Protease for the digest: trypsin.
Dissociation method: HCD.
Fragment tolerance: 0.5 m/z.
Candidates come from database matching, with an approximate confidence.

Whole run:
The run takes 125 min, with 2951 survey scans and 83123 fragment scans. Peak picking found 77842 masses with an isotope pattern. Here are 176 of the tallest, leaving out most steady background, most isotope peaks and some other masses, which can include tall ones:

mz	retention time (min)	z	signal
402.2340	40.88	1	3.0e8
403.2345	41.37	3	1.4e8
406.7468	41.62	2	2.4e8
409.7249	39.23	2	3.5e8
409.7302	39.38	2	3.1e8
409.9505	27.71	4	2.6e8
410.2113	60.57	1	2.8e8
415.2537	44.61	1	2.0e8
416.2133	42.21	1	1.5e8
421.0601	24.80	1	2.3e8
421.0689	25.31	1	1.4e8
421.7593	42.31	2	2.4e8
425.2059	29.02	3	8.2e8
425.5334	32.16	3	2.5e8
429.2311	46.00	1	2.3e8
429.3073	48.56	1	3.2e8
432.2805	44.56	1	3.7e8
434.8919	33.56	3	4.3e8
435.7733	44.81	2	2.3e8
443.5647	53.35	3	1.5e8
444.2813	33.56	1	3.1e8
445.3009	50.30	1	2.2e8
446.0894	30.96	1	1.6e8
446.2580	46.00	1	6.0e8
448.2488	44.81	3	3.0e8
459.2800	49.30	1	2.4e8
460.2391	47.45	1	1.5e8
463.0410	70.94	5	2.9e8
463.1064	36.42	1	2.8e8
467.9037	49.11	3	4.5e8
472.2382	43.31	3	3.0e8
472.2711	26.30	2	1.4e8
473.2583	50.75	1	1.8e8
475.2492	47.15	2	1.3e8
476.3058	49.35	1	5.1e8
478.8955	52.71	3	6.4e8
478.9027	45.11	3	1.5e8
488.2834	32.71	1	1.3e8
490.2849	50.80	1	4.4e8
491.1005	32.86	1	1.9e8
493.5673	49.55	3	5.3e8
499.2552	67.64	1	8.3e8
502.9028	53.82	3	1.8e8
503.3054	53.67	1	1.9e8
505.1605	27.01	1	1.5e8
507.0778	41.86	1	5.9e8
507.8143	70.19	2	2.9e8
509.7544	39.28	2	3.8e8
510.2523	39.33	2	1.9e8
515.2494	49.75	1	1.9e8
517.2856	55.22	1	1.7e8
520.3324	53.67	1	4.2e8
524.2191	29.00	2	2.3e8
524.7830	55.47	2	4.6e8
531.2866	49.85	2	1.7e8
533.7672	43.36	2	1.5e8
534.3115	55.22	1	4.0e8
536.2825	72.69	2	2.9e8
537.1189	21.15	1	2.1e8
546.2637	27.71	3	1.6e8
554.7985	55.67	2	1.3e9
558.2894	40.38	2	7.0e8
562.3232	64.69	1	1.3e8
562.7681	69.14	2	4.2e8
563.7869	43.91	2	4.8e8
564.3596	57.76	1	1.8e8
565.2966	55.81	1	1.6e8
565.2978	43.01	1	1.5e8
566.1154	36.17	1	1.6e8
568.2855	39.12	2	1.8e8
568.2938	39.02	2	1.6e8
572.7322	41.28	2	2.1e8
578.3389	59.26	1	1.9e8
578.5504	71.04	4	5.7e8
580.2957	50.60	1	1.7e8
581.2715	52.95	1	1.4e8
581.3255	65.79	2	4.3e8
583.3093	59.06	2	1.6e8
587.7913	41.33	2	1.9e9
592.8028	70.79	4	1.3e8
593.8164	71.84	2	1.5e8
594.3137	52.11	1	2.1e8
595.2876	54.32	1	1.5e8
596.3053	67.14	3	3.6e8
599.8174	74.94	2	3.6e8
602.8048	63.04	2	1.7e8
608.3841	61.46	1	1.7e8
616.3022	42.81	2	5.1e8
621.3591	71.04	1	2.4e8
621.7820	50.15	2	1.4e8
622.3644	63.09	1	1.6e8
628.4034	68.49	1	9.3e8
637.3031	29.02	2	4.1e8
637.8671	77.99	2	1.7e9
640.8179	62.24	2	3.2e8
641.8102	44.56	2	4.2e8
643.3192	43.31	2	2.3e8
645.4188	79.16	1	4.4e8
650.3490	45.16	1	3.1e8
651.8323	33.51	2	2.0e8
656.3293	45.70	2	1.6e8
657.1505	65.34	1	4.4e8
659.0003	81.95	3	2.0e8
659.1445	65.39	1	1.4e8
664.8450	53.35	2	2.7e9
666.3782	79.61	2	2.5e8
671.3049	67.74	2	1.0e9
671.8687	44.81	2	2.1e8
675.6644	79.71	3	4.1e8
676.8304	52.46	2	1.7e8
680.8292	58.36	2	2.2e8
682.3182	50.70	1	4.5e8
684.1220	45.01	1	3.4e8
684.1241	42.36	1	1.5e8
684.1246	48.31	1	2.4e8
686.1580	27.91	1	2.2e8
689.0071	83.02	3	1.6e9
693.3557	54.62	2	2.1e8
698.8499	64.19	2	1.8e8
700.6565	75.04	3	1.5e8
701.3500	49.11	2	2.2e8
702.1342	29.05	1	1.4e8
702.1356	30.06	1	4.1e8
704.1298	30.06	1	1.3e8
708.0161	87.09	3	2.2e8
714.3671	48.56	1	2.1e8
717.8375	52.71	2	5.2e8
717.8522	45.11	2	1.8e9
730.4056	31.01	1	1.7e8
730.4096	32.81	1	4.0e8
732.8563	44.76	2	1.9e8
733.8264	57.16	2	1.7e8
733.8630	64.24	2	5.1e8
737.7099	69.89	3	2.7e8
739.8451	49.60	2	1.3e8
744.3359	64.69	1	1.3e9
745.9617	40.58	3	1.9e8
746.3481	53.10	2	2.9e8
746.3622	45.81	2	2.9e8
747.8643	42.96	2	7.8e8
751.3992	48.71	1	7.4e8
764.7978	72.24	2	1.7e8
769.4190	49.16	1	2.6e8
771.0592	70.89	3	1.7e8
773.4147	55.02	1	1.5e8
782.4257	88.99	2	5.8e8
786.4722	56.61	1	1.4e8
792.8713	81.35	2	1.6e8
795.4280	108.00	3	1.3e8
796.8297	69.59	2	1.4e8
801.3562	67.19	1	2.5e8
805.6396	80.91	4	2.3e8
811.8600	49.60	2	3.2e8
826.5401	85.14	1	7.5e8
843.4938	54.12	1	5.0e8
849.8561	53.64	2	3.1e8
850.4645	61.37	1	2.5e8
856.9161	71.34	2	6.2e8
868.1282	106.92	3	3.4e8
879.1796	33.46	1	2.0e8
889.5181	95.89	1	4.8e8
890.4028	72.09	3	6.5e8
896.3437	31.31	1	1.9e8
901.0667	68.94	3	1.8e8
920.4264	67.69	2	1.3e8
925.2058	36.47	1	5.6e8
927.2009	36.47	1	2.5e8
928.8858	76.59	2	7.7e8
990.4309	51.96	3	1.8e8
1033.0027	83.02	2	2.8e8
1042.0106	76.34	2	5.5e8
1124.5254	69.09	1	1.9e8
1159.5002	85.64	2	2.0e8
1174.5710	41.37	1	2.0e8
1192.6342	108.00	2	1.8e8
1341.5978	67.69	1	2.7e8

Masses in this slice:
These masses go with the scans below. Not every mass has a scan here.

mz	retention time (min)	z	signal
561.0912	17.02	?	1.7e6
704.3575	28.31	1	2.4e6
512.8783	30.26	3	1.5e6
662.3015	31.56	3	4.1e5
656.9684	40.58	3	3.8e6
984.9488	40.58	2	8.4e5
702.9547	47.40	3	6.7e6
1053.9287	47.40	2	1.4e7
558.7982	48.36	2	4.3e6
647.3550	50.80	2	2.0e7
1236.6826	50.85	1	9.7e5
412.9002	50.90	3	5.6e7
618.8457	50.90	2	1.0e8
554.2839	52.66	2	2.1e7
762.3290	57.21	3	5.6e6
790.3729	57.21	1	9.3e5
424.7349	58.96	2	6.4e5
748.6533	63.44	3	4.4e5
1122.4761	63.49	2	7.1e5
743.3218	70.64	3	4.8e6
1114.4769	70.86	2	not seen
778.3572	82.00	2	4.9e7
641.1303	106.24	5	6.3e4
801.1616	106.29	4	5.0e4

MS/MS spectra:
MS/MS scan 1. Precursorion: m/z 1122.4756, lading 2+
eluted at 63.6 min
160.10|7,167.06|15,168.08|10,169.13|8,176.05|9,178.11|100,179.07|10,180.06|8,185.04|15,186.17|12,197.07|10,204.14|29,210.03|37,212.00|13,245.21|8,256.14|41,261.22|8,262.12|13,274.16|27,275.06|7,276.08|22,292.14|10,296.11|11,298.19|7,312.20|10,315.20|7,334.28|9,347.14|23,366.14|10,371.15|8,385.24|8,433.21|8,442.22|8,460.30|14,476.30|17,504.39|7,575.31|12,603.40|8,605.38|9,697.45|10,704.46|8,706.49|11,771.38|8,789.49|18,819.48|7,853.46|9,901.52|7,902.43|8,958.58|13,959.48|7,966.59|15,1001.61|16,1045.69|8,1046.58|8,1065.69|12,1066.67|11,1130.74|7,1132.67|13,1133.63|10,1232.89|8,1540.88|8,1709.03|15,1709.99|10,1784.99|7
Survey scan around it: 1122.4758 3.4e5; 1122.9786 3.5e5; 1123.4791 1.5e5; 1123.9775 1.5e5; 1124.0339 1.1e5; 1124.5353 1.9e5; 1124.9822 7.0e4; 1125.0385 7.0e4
Marked peaks: 261.22 y2, 276.08 b2, 347.14 b3, 442.22 b4-H2O, 460.30 b4, 476.30 y4, 575.31 b5, 605.38 y5, 706.49 y6, 819.48 b7, 853.46 y7, 902.43 b8-H2O, 966.59 y8, 1065.69 y9, 1540.88 y13, 1784.99 y15
Sequences that fit:
1. DC[+57.0215]ALDEDTC[+57.0215]VVIM[+15.9949]TETNNK | 99%

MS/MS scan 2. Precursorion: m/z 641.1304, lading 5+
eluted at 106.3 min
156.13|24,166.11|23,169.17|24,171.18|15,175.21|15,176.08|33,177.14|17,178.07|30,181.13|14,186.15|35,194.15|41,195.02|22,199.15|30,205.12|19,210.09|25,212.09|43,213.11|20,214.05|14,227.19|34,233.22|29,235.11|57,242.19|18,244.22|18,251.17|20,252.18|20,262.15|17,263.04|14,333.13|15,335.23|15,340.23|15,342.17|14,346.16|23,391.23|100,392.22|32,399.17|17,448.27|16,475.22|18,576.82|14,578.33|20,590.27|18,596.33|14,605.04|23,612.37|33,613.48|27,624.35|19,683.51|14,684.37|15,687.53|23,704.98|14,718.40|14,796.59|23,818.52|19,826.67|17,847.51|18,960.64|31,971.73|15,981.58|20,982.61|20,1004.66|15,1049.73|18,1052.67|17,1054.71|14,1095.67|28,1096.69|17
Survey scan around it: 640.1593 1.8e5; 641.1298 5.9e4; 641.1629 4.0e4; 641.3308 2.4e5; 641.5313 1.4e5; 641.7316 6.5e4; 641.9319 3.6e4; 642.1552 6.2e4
Marked peaks: 156.13 y1, 205.12 b2, 244.22 b3-H2O, 262.15 b3, 391.23 b4, 392.22 b4 M+1, 475.22 y3, 605.04 y11++, 612.37 y4, 683.51 y5, 704.98 y13++, 718.40 b7-H2O, 796.59 y6, 818.52 y15++, 960.64 b9-H2O, 981.58 y8, 1052.67 y9
Sequences that fit:
1. FGGEFTPELQANFQKVVTGVANALAHRYH | 99%

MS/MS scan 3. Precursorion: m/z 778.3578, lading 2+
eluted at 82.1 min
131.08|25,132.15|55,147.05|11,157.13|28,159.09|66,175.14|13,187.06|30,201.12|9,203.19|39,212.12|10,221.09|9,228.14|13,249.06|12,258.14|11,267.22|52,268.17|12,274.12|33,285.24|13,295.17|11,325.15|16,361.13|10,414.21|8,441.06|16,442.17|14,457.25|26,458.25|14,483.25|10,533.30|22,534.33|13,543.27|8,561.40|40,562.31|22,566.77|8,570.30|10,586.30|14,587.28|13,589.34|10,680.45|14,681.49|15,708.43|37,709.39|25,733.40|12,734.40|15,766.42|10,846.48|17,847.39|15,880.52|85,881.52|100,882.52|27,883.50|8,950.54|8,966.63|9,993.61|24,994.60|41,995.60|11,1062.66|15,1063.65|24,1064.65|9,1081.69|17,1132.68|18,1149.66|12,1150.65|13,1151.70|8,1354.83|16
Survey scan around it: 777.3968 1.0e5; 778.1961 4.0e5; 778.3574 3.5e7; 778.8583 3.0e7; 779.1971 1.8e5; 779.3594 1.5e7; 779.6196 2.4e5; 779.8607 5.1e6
Marked peaks: 132.15 y1, 203.19 y2, 267.22 a2, 295.17 b2, 533.30 a4, 561.40 b4, 680.45 a5, 708.43 b5, 880.52 b7, 993.61 b8, 995.60 y10, 1062.66 b9-H2O, 1132.68 y11, 1149.66 b10-H2O
Sequences that fit:
1. FFEHFGDLSSADAI | 99%

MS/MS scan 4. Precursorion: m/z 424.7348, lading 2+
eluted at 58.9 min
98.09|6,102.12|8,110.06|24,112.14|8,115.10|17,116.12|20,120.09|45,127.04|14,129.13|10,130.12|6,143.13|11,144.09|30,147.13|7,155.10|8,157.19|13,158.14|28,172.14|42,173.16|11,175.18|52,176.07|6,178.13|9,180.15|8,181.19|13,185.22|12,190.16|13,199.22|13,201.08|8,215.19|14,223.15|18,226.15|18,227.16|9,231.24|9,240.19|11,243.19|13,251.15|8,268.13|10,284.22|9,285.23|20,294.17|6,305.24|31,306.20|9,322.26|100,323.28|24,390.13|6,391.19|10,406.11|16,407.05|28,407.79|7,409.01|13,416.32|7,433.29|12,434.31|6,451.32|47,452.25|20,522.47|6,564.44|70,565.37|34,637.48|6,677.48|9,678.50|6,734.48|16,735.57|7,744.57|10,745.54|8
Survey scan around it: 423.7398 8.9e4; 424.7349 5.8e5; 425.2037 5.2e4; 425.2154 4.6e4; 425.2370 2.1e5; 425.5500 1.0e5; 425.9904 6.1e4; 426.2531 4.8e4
Marked peaks: 120.09 F immonium, 144.09 a2, 155.10 b2-NH3, 157.19 y1-H2O, 158.14 y1-NH3, 172.14 b2, 175.18 y1, 268.13 b3-NH3, 285.23 b3, 305.24 y2-NH3, 322.26 y2, 433.29 y3-H2O, 451.32 y3, 564.44 y4, 565.37 y4 M+1, 677.48 y5, 734.48 y6, 735.57 y6 M+1
Sequences that fit:
1. NGLLEFR | 99%

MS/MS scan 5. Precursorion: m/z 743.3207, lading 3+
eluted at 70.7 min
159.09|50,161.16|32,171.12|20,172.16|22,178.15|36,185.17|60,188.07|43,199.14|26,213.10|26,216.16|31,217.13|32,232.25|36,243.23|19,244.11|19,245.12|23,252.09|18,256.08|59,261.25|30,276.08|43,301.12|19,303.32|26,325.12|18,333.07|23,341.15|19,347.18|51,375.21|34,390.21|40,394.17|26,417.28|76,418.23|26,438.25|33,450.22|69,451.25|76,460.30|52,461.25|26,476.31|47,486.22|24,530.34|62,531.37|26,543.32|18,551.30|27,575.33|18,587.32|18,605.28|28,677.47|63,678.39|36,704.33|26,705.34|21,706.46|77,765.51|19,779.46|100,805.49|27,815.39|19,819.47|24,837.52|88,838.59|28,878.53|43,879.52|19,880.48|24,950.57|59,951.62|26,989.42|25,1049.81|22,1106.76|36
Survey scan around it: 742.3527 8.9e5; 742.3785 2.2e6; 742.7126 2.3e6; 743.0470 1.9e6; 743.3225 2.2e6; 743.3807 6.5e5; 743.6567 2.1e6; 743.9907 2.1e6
Relative to scan 1, this peptide measures about 16.00 Da lighter. The peaks in common include scan 1's b2, b3, b4, b5, y2, y4, y5 and y6. Moved by the same mass: that scan's y7 to 837.52, y8 to 950.57.
Marked peaks: 243.23 y2-H2O, 261.25 y2, 276.08 b2, 303.32 y5++, 347.18 b3, 375.21 y3, 460.30 b4, 476.31 y4, 575.33 b5, 587.32 y5-H2O, 605.28 y5, 704.33 b6, 706.46 y6, 819.47 y7-H2O or b7, 837.52 y7, 838.59 y7 M+1, 950.57 y8, 951.62 y8 M+1
Sequences that fit:
1. DC[+57.0215]ALDEDTC[+57.0215]VVIMTETNNK | 99%

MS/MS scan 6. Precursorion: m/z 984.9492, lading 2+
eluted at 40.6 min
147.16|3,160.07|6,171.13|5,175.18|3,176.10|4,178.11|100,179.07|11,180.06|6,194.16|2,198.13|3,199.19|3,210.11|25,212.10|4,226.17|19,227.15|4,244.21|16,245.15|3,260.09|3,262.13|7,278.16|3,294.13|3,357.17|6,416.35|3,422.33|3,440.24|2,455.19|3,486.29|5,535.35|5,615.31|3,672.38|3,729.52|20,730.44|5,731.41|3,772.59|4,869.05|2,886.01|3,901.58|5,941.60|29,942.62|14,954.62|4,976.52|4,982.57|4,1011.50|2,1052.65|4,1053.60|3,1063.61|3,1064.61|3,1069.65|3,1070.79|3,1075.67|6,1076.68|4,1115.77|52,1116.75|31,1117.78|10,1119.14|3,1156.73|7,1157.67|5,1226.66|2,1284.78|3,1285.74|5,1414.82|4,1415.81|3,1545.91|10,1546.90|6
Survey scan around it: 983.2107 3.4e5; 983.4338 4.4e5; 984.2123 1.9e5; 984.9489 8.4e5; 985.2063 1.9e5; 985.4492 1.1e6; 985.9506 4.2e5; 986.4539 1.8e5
Marked peaks: 175.18 y1, 244.21 y2-H2O, 422.33 y3, 672.38 y5, 729.52 y6, 730.44 y6 M+1, 886.01 y15++, 941.60 y8, 942.62 y8 M+1, 1011.50 b9-NH3, 1052.65 y9-NH3, 1053.60 y9-NH3 M+1, 1069.65 y9, 1156.73 y10, 1157.67 y10 M+1, 1285.74 y11, 1414.82 y12, 1415.81 y12 M+1, 1545.91 y13, 1546.90 y13 M+1
Sequences that fit:
1. VVPQMEESQPDGHLC[+57.0215]SR | 99%

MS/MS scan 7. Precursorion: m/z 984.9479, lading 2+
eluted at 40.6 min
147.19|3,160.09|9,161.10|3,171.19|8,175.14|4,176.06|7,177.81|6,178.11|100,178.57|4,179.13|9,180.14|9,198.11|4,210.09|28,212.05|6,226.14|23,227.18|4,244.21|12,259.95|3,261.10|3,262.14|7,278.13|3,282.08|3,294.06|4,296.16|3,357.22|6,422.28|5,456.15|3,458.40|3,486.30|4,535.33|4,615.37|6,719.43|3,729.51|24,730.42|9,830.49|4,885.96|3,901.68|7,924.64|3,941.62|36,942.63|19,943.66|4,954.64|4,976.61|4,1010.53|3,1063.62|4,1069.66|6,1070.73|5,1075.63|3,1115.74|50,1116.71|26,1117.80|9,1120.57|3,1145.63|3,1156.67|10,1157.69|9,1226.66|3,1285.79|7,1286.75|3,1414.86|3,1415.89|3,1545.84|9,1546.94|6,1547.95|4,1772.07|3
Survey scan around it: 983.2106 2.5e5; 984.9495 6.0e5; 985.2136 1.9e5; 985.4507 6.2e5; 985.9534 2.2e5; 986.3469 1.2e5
The same precursor as scan 6 and at about the same time. Shared peaks include scan 6's y6, y8, y9, y10, y11, y12, y13 and y15++.
Marked peaks: 171.19 a2, 175.14 y1, 244.21 y2-H2O, 422.28 y3, 535.33 y4, 729.51 y6, 730.42 y6 M+1, 885.96 y15++, 924.64 y8-NH3, 941.62 y8, 942.63 y8 M+1, 1010.53 b9-H2O, 1069.66 y9, 1070.73 y9 M+1, 1156.67 y10, 1157.69 y10 M+1, 1285.79 y11, 1286.75 y11 M+1, 1414.86 y12, 1545.84 y13, 1546.94 y13 M+1
Sequences that fit:
1. VVPQMEESQPDGHLC[+57.0215]SR | 99%

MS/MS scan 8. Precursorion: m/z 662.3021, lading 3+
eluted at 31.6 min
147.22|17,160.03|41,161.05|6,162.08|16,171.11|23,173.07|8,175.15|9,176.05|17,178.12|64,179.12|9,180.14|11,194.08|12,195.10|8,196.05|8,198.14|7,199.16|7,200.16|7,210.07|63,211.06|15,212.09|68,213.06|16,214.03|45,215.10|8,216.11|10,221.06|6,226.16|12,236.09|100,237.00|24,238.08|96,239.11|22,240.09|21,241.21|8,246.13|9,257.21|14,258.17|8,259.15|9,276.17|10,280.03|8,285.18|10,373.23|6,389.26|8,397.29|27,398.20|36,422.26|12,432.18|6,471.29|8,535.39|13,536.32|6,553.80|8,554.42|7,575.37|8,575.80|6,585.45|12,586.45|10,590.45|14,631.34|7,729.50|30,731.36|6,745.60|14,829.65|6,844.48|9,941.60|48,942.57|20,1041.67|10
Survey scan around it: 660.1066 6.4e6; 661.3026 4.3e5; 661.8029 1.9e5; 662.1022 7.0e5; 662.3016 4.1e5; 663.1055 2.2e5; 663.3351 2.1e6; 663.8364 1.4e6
Relative to scan 6, the neutral mass is about 16.00 Da heavier. Recurring here: scan 6's y1, y3, y6 and y8.
Marked peaks: 171.11 a2, 175.15 y1, 199.16 b2, 212.09 y3++, 422.26 y3, 471.29 y8++, 535.39 y4 or y9++, 554.42 b5-NH3, 729.50 y6, 829.65 b7, 844.48 y7, 941.60 y8, 942.57 y8 M+1
Sequences that fit:
1. VVPQM[+15.9949]EESQPDGHLC[+57.0215]SR | 95%

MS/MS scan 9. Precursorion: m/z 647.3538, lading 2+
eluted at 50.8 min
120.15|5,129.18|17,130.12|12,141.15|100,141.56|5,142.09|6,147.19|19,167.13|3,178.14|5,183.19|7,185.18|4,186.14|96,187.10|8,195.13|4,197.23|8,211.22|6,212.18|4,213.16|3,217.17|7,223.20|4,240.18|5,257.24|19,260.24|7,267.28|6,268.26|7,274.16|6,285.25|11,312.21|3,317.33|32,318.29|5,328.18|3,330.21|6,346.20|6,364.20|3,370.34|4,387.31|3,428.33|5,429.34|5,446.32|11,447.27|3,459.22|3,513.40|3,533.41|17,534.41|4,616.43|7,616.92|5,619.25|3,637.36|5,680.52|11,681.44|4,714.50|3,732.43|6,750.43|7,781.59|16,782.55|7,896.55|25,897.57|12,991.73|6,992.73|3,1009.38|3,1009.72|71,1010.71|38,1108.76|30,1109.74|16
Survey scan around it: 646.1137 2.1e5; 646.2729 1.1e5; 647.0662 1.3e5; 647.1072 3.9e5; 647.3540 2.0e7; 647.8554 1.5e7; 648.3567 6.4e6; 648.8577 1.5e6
Marked peaks: 120.15 F immonium, 129.18 y1-H2O, 147.19 y1, 186.14 b1, 257.24 a2, 260.24 y2, 268.26 b2-NH3, 285.25 b2, 317.33 y3, 370.34 a3, 428.33 y4-H2O, 429.34 y4-NH3, 446.32 y4, 447.27 y4 M+1, 513.40 b4, 533.41 y5, 534.41 y5 M+1, 680.52 y6, 681.44 y6 M+1, 781.59 y7, 782.55 y7 M+1, 896.55 y8, 897.57 y8 M+1, 991.73 y9-H2O, 1009.72 y9, 1010.71 y9 M+1, 1108.76 y10, 1109.74 y10 M+1
Sequences that fit:
1. [+57.0215]-KVLDTFSEGLK | 70%
2. K[+57.0215]VLDTFSEGLK | 15%

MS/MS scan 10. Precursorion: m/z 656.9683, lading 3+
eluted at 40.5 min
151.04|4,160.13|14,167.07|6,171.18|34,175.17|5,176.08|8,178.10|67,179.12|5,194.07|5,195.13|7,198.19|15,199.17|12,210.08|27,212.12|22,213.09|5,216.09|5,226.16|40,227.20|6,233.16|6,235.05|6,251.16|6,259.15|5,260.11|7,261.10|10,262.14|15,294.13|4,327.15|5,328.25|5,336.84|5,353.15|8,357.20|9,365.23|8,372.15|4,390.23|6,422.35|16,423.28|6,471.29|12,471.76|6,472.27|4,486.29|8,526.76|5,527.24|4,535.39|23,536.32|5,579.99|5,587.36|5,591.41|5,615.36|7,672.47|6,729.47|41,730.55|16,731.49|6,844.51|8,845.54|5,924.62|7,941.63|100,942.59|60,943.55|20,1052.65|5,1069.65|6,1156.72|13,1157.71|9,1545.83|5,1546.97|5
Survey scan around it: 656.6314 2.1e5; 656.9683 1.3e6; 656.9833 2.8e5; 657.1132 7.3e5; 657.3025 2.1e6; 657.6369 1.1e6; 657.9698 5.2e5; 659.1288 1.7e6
The same neutral mass as scan 6, at another charge and at about the same time. The peaks in common include scan 6's y1, y3, y5, y6, y8, y9, y10 and y13.
Marked peaks: 171.18 a2, 175.17 y1, 262.14 y2, 336.84 y5++, 365.23 y6++, 422.35 y3, 423.28 y3 M+1, 471.29 y8++, 535.39 y4, 536.32 y4 M+1, 672.47 y5, 729.47 y6, 730.55 y6 M+1, 844.51 y7, 845.54 y7 M+1, 941.63 y8, 942.59 y8 M+1, 1052.65 y9-NH3, 1069.65 y9, 1156.72 y10, 1157.71 y10 M+1, 1545.83 y13, 1546.97 y13 M+1
Sequences that fit:
1. VVPQMEESQPDGHLC[+57.0215]SR | 99%

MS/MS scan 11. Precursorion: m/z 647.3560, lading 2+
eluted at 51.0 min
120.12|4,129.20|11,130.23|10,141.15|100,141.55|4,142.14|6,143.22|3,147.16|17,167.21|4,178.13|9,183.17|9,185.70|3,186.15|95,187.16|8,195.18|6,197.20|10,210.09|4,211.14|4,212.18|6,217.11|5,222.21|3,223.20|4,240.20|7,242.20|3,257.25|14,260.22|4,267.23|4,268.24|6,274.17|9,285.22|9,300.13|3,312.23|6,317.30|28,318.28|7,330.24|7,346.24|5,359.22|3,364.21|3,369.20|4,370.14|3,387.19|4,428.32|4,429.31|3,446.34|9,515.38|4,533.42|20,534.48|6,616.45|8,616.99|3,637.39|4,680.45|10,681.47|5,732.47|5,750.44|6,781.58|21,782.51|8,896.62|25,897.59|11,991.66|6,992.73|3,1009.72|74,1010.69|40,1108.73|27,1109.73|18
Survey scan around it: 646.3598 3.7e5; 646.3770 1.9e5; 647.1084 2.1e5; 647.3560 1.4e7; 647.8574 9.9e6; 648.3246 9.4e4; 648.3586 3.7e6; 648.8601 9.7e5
Marked peaks: 120.12 F immonium, 129.20 y1-H2O, 147.16 y1, 186.15 b1, 242.20 y2-H2O, 257.25 a2, 260.22 y2, 268.24 b2-NH3, 285.22 b2, 317.30 y3, 428.32 y4-H2O, 446.34 y4, 515.38 y5-H2O, 533.42 y5, 534.48 y5 M+1, 680.45 y6, 681.47 y6 M+1, 781.58 y7, 782.51 y7 M+1, 896.62 y8, 897.59 y8 M+1, 991.66 y9-H2O, 1009.72 y9, 1010.69 y9 M+1, 1108.73 y10, 1109.73 y10 M+1
Sequences that fit:
1. [+57.0215]-KVLDTFSEGLK | 80%
2. K[+57.0215]VLDTFSEGLK | 10%

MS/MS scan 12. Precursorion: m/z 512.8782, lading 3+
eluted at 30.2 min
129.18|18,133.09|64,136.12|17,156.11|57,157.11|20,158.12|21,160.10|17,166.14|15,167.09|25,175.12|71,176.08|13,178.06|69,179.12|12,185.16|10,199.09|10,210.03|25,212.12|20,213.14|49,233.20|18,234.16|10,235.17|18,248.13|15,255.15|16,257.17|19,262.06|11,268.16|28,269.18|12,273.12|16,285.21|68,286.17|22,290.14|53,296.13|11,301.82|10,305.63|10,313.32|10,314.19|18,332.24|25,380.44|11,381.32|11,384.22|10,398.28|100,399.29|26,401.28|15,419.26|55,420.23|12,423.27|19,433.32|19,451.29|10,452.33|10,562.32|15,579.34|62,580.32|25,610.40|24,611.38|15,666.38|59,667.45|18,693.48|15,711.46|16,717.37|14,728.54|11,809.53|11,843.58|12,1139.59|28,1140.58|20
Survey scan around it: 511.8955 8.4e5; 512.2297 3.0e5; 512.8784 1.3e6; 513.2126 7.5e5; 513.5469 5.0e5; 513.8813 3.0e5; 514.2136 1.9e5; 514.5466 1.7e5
Marked peaks: 175.12 y1, 233.20 a2, 248.13 b4++, 290.14 y2, 398.28 b3, 399.29 b3 M+1, 401.28 y3-H2O, 419.26 y3, 420.23 y3 M+1, 579.34 y4, 580.32 y4 M+1, 610.40 b5, 666.38 y5, 667.45 y5 M+1, 711.46 b6, 1139.59 y9, 1140.58 y9 M+1
Sequences that fit:
1. IFHPDTC[+57.0215]SC[+57.0215]EDR | 50%
2. LFHPDTC[+57.0215]SC[+57.0215]EDR | 50%

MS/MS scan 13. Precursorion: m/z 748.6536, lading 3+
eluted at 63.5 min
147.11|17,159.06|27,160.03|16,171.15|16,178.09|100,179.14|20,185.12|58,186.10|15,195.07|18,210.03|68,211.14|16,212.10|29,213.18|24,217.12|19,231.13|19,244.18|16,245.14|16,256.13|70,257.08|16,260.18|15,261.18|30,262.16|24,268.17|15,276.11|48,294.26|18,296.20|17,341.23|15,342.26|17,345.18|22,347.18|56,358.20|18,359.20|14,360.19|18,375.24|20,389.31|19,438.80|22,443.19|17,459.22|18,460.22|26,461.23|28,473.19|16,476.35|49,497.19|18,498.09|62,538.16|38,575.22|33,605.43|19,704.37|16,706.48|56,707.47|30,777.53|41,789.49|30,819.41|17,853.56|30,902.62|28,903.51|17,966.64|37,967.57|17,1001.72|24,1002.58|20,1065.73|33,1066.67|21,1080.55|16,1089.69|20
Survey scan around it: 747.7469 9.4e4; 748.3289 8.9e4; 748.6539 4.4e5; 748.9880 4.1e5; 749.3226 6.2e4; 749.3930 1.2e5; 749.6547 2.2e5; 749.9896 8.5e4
Same neutral mass as scan 1, in a different charge state and at about the same time. Recurring here: scan 1's b5, b7, y2, y4, y5, y6, y7 and y8.
Marked peaks: 147.11 y1, 244.18 y2-NH3, 261.18 y2, 276.11 b2, 347.18 b3, 358.20 y3-NH3, 375.24 y3, 459.22 y4-NH3, 460.22 b4, 476.35 y4, 575.22 b5, 605.43 y5, 704.37 b6, 706.48 y6, 707.47 y6 M+1, 819.41 b7, 853.56 y7, 966.64 y8, 967.57 y8 M+1, 1080.55 b9
Sequences that fit:
1. DC[+57.0215]ALDEDTC[+57.0215]VVIM[+15.9949]TETNNK | 99%

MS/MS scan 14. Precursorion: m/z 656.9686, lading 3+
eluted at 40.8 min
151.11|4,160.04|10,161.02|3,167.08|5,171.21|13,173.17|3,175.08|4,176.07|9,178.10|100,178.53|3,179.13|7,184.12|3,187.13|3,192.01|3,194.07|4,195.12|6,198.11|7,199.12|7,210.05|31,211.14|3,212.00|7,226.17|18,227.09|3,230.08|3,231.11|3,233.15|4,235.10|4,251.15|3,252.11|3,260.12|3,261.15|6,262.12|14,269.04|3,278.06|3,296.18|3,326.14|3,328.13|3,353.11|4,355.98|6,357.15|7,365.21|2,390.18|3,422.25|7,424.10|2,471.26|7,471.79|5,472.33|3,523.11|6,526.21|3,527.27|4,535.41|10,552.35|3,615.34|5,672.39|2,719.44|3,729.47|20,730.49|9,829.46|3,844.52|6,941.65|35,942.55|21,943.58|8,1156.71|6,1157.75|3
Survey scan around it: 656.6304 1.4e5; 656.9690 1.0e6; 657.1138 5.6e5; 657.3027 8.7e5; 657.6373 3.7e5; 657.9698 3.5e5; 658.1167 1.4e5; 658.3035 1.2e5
The same neutral mass as scan 6, at another charge and at about the same time. The peaks in common include scan 6's y3, y5, y6, y8 and y10.
Marked peaks: 171.21 a2, 262.12 y2, 296.18 b3, 422.25 y3, 535.41 y4, 672.39 y5, 729.47 y6, 730.49 y6 M+1, 844.52 y7, 941.65 y8, 942.55 y8 M+1, 1156.71 y10, 1157.75 y10 M+1
Sequences that fit:
1. VVPQMEESQPDGHLC[+57.0215]SR | 99%

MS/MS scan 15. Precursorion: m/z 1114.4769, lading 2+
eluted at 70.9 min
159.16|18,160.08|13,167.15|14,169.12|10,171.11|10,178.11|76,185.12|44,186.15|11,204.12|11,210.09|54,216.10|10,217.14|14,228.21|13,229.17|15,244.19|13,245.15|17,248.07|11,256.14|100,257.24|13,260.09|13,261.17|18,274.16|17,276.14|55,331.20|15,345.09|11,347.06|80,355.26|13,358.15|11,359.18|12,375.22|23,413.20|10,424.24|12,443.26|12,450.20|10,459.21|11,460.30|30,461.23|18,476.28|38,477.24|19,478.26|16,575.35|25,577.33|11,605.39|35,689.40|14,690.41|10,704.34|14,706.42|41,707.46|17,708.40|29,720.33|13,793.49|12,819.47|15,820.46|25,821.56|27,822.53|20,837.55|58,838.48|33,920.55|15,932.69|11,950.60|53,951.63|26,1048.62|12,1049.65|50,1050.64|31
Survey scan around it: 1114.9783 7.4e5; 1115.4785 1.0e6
The same neutral mass as scan 5, in a different charge state and at about the same time. Shared peaks include scan 5's b6, y2, y3, y4, y5, y6, y7 and y8.
Marked peaks: 244.19 y2-NH3, 248.07 a2, 261.17 y2, 276.14 b2, 347.06 b3, 375.22 y3, 460.30 b4, 476.28 y4, 575.35 b5, 605.39 y5, 689.40 y6-NH3, 704.34 b6, 706.42 y6, 707.46 y6 M+1, 819.47 y7-H2O or b7, 820.46 y7-NH3, 837.55 y7, 838.48 y7 M+1, 920.55 b8, 950.60 y8, 951.63 y8 M+1, 1049.65 y9, 1050.64 y9 M+1
Sequences that fit:
1. DC[+57.0215]ALDEDTC[+57.0215]VVIMTETNNK | 99%

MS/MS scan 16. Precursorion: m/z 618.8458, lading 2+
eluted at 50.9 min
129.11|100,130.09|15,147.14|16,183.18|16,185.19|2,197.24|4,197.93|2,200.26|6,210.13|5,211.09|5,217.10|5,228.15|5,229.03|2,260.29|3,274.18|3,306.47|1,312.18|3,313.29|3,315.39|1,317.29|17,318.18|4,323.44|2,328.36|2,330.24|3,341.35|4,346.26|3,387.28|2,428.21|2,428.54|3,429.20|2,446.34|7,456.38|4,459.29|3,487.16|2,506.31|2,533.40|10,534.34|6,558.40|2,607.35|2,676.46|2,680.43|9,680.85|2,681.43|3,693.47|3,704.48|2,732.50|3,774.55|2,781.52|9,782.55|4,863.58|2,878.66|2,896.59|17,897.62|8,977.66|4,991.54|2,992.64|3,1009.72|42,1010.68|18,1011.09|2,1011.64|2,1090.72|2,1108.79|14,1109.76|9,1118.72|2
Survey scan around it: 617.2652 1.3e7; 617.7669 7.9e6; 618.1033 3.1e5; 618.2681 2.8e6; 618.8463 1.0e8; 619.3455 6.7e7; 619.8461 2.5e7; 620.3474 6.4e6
Marked peaks: 129.11 y1-H2O, 147.14 y1, 200.26 a2, 210.13 b2-H2O, 228.15 b2, 260.29 y2, 313.29 a3, 317.29 y3, 323.44 b3-H2O, 341.35 b3, 446.34 y4, 456.38 b4, 533.40 y5, 680.43 y6, 704.48 b6, 781.52 y7, 782.55 y7 M+1, 896.59 y8, 897.62 y8 M+1, 977.66 b9, 991.54 y9-H2O, 992.64 y9-NH3, 1009.72 y9, 1010.68 y9 M+1, 1108.79 y10, 1109.76 y10 M+1
Sequences that fit:
1. KVLDTFSEGLK | 99%

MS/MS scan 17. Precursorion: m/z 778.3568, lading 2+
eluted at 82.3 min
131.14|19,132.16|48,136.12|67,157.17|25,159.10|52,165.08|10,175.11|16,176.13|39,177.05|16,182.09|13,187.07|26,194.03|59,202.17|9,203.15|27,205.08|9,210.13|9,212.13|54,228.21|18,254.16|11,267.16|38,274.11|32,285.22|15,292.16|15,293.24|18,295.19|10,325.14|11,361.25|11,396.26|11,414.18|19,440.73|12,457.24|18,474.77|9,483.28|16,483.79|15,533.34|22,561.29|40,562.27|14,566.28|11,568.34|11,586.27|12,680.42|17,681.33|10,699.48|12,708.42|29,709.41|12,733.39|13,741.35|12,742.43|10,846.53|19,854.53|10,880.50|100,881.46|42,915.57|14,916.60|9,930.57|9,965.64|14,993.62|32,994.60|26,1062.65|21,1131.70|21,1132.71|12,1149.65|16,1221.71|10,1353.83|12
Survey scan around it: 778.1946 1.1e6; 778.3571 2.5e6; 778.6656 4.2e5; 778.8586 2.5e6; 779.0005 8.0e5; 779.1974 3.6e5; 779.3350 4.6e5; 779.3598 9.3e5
Same precursor as scan 3 and at about the same time. The peaks in common include that scan's b2, b4, b5, b7, b8, y1 and y2.
Marked peaks: 132.16 y1, 203.15 y2, 267.16 a2, 295.19 b2, 396.26 a3, 440.73 b7++, 533.34 a4, 561.29 b4, 562.27 b4 M+1, 680.42 a5, 708.42 b5, 709.41 b5 M+1, 880.50 b7, 881.46 b7 M+1, 993.62 b8, 1149.65 b10-H2O
Sequences that fit:
1. FFEHFGDLSSADAI | 99%

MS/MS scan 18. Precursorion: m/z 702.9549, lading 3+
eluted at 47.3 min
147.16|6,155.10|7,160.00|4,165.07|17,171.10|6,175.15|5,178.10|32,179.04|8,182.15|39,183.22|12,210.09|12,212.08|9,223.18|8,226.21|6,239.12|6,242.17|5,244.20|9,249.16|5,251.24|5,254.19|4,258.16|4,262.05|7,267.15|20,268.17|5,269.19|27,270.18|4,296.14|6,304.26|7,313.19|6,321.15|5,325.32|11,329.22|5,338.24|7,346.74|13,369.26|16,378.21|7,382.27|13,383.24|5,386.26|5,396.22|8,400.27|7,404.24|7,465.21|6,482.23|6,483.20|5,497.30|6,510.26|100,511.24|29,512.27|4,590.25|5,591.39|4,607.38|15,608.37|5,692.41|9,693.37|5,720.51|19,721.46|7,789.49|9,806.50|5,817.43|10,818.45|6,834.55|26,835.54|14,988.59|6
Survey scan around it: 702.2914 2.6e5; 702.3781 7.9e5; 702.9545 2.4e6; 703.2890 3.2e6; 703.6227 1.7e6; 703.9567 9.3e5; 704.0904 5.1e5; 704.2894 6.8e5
Marked peaks: 182.15 y1, 239.12 a2, 249.16 b2-H2O, 251.24 y2-H2O, 267.15 b2, 269.19 y2, 304.26 b5++, 338.24 y3-H2O, 378.21 b3-H2O, 396.22 b3, 482.23 a4, 510.26 b4, 511.24 b4 M+1, 590.25 b5-NH3, 607.38 b5, 608.37 b5 M+1, 692.41 a6, 720.51 b6, 721.46 b6 M+1, 834.55 b7, 835.54 b7 M+1, 988.59 b9
Sequences that fit:
1. HEENPINPGVDQC[+57.0215]C[+57.0215]TSSY | 99%

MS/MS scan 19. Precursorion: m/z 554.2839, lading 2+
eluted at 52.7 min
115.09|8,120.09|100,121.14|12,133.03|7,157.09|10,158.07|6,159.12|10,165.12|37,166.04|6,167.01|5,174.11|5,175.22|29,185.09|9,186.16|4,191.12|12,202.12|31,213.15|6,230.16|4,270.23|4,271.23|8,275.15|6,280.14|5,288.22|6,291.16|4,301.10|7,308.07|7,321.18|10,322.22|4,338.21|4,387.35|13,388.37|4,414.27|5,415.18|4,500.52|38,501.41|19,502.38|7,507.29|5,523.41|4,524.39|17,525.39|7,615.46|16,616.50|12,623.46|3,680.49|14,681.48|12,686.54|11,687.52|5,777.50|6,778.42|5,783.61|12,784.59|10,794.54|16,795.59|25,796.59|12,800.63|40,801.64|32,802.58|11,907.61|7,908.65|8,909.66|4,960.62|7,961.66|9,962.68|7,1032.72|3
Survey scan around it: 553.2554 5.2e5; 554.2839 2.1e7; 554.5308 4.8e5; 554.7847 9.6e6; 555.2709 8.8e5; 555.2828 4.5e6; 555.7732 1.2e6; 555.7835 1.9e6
Marked peaks: 175.22 y1, 270.23 y2-H2O, 271.23 y2-NH3, 280.14 a2, 288.22 y2, 291.16 b2-NH3, 387.35 y3, 388.37 y3 M+1, 500.52 y4, 615.46 y5, 686.54 y6, 687.52 y6 M+1, 783.61 y7-NH3, 800.63 y7, 960.62 y8
Sequences that fit:
1. FC[+57.0215]NADIVIR | 99%

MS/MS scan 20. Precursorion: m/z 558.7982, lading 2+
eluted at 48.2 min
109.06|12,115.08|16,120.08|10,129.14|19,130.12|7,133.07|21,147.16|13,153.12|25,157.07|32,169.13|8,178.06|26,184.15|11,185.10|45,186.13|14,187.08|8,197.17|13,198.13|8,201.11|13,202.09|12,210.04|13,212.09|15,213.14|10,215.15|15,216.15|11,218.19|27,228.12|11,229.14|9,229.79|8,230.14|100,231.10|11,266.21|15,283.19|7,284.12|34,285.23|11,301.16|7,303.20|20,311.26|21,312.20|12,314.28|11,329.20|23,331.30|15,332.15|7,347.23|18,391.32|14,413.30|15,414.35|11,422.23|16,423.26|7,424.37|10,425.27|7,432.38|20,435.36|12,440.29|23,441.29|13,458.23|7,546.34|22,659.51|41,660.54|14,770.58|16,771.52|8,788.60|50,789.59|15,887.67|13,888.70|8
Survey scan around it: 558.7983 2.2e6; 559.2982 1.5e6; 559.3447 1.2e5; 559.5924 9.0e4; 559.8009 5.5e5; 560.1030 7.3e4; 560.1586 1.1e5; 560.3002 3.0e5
Marked peaks: 129.14 y1-H2O, 147.16 y1, 212.09 b2-H2O, 218.19 y2, 230.14 b2, 301.16 a3, 311.26 b3-H2O, 314.28 y3-NH3, 329.20 b3, 331.30 y3, 432.38 y4, 440.29 b4-H2O, 458.23 b4, 546.34 y5, 659.51 y6, 660.54 y6 M+1, 788.60 y7, 789.59 y7 M+1, 887.67 y8, 888.70 y8 M+1
Sequences that fit:
1. NN[+0.9840]VELNTLAK | 50%
2. N[+0.9840]NVELNTLAK | 45%

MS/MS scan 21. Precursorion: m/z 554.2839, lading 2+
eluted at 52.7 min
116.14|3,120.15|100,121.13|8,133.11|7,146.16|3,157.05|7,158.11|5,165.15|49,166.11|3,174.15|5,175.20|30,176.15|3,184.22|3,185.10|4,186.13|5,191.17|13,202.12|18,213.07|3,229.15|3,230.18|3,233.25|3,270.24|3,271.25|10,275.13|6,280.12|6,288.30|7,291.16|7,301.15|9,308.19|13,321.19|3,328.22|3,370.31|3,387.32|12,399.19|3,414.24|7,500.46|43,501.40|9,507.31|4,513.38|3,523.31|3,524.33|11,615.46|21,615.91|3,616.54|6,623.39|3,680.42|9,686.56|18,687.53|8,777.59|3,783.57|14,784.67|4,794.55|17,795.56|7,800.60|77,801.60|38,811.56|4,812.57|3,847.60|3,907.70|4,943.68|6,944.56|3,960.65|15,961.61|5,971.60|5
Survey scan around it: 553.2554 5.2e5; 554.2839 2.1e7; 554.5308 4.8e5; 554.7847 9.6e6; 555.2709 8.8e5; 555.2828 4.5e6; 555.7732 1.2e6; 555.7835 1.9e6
Same precursor as scan 19 and at about the same time. The peaks in common include that scan's y1, y2, y3, y4, y5, y6, y7 and y8.
Marked peaks: 175.20 y1, 270.24 y2-H2O, 271.25 y2-NH3, 280.12 a2, 288.30 y2, 308.19 b2, 370.31 y3-NH3, 387.32 y3, 500.46 y4, 501.40 y4 M+1, 615.46 y5, 686.56 y6, 687.53 y6 M+1, 783.57 y7-NH3, 784.67 y7-NH3 M+1, 800.60 y7, 801.60 y7 M+1, 960.65 y8, 961.61 y8 M+1
Sequences that fit:
1. FC[+57.0215]NADIVIR | 99%

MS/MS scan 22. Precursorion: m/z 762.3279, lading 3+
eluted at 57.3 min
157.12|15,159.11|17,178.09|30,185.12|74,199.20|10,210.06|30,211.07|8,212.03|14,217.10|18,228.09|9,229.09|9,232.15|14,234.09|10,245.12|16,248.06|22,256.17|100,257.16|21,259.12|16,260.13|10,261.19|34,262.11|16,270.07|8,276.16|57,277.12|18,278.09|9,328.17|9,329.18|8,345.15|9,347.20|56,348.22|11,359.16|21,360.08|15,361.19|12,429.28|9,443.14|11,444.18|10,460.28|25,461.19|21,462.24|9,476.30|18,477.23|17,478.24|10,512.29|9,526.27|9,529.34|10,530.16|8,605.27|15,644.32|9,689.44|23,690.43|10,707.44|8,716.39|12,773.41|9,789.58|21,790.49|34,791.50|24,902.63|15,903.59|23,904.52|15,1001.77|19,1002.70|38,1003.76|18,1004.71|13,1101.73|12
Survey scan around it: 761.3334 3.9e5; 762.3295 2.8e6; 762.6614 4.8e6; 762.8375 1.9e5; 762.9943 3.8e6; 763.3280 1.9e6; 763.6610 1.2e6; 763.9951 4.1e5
Marked peaks: 248.06 a2, 261.19 y2, 276.16 b2, 347.20 b3, 460.28 b4, 476.30 y4, 605.27 y5, 790.49 b13++
Sequences that fit:
1. DC[+57.0215]ALDEDTC[+57.0215]VVIM[+57.0215]TETNNK | 20%
2. DC[+57.0215]ALDE[+57.0215]DTC[+57.0215]VVIMTETNNK | 5%
3. DC[+57.0215]ALDED[+57.0215]TC[+57.0215]VVIMTETNNK | 5%

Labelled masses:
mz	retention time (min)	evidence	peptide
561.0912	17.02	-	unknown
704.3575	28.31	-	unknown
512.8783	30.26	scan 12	IFHPDTC[+57.0215]SC[+57.0215]EDR (I or L uncertain)
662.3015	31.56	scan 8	VVPQM[+15.9949]EESQPDGHLC[+57.0215]SR
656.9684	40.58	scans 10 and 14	VVPQMEESQPDGHLC[+57.0215]SR
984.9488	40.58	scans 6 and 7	VVPQMEESQPDGHLC[+57.0215]SR
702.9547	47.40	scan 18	HEENPINPGVDQC[+57.0215]C[+57.0215]TSSY
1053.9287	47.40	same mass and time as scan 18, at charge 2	HEENPINPGVDQC[+57.0215]C[+57.0215]TSSY
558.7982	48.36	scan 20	NN[+0.9840]VELNTLAK (site uncertain)
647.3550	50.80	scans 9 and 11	[+57.0215]-KVLDTFSEGLK (site uncertain)
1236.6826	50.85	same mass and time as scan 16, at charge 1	KVLDTFSEGLK
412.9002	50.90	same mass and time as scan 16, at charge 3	KVLDTFSEGLK
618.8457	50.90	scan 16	KVLDTFSEGLK
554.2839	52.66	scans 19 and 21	FC[+57.0215]NADIVIR
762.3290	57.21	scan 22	DC[+57.0215]ALDEDTC[+57.0215]VVIM[+57.0215]TETNNK (only a guess)
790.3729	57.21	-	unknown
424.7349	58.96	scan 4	NGLLEFR
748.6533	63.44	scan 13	DC[+57.0215]ALDEDTC[+57.0215]VVIM[+15.9949]TETNNK
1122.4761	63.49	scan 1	DC[+57.0215]ALDEDTC[+57.0215]VVIM[+15.9949]TETNNK
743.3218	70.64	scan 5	DC[+57.0215]ALDEDTC[+57.0215]VVIMTETNNK
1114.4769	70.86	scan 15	DC[+57.0215]ALDEDTC[+57.0215]VVIMTETNNK
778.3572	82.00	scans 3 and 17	FFEHFGDLSSADAI
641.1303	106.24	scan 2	FGGEFTPELQANFQKVVTGVANALAHRYH
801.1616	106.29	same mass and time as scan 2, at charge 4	FGGEFTPELQANFQKVVTGVANALAHRYH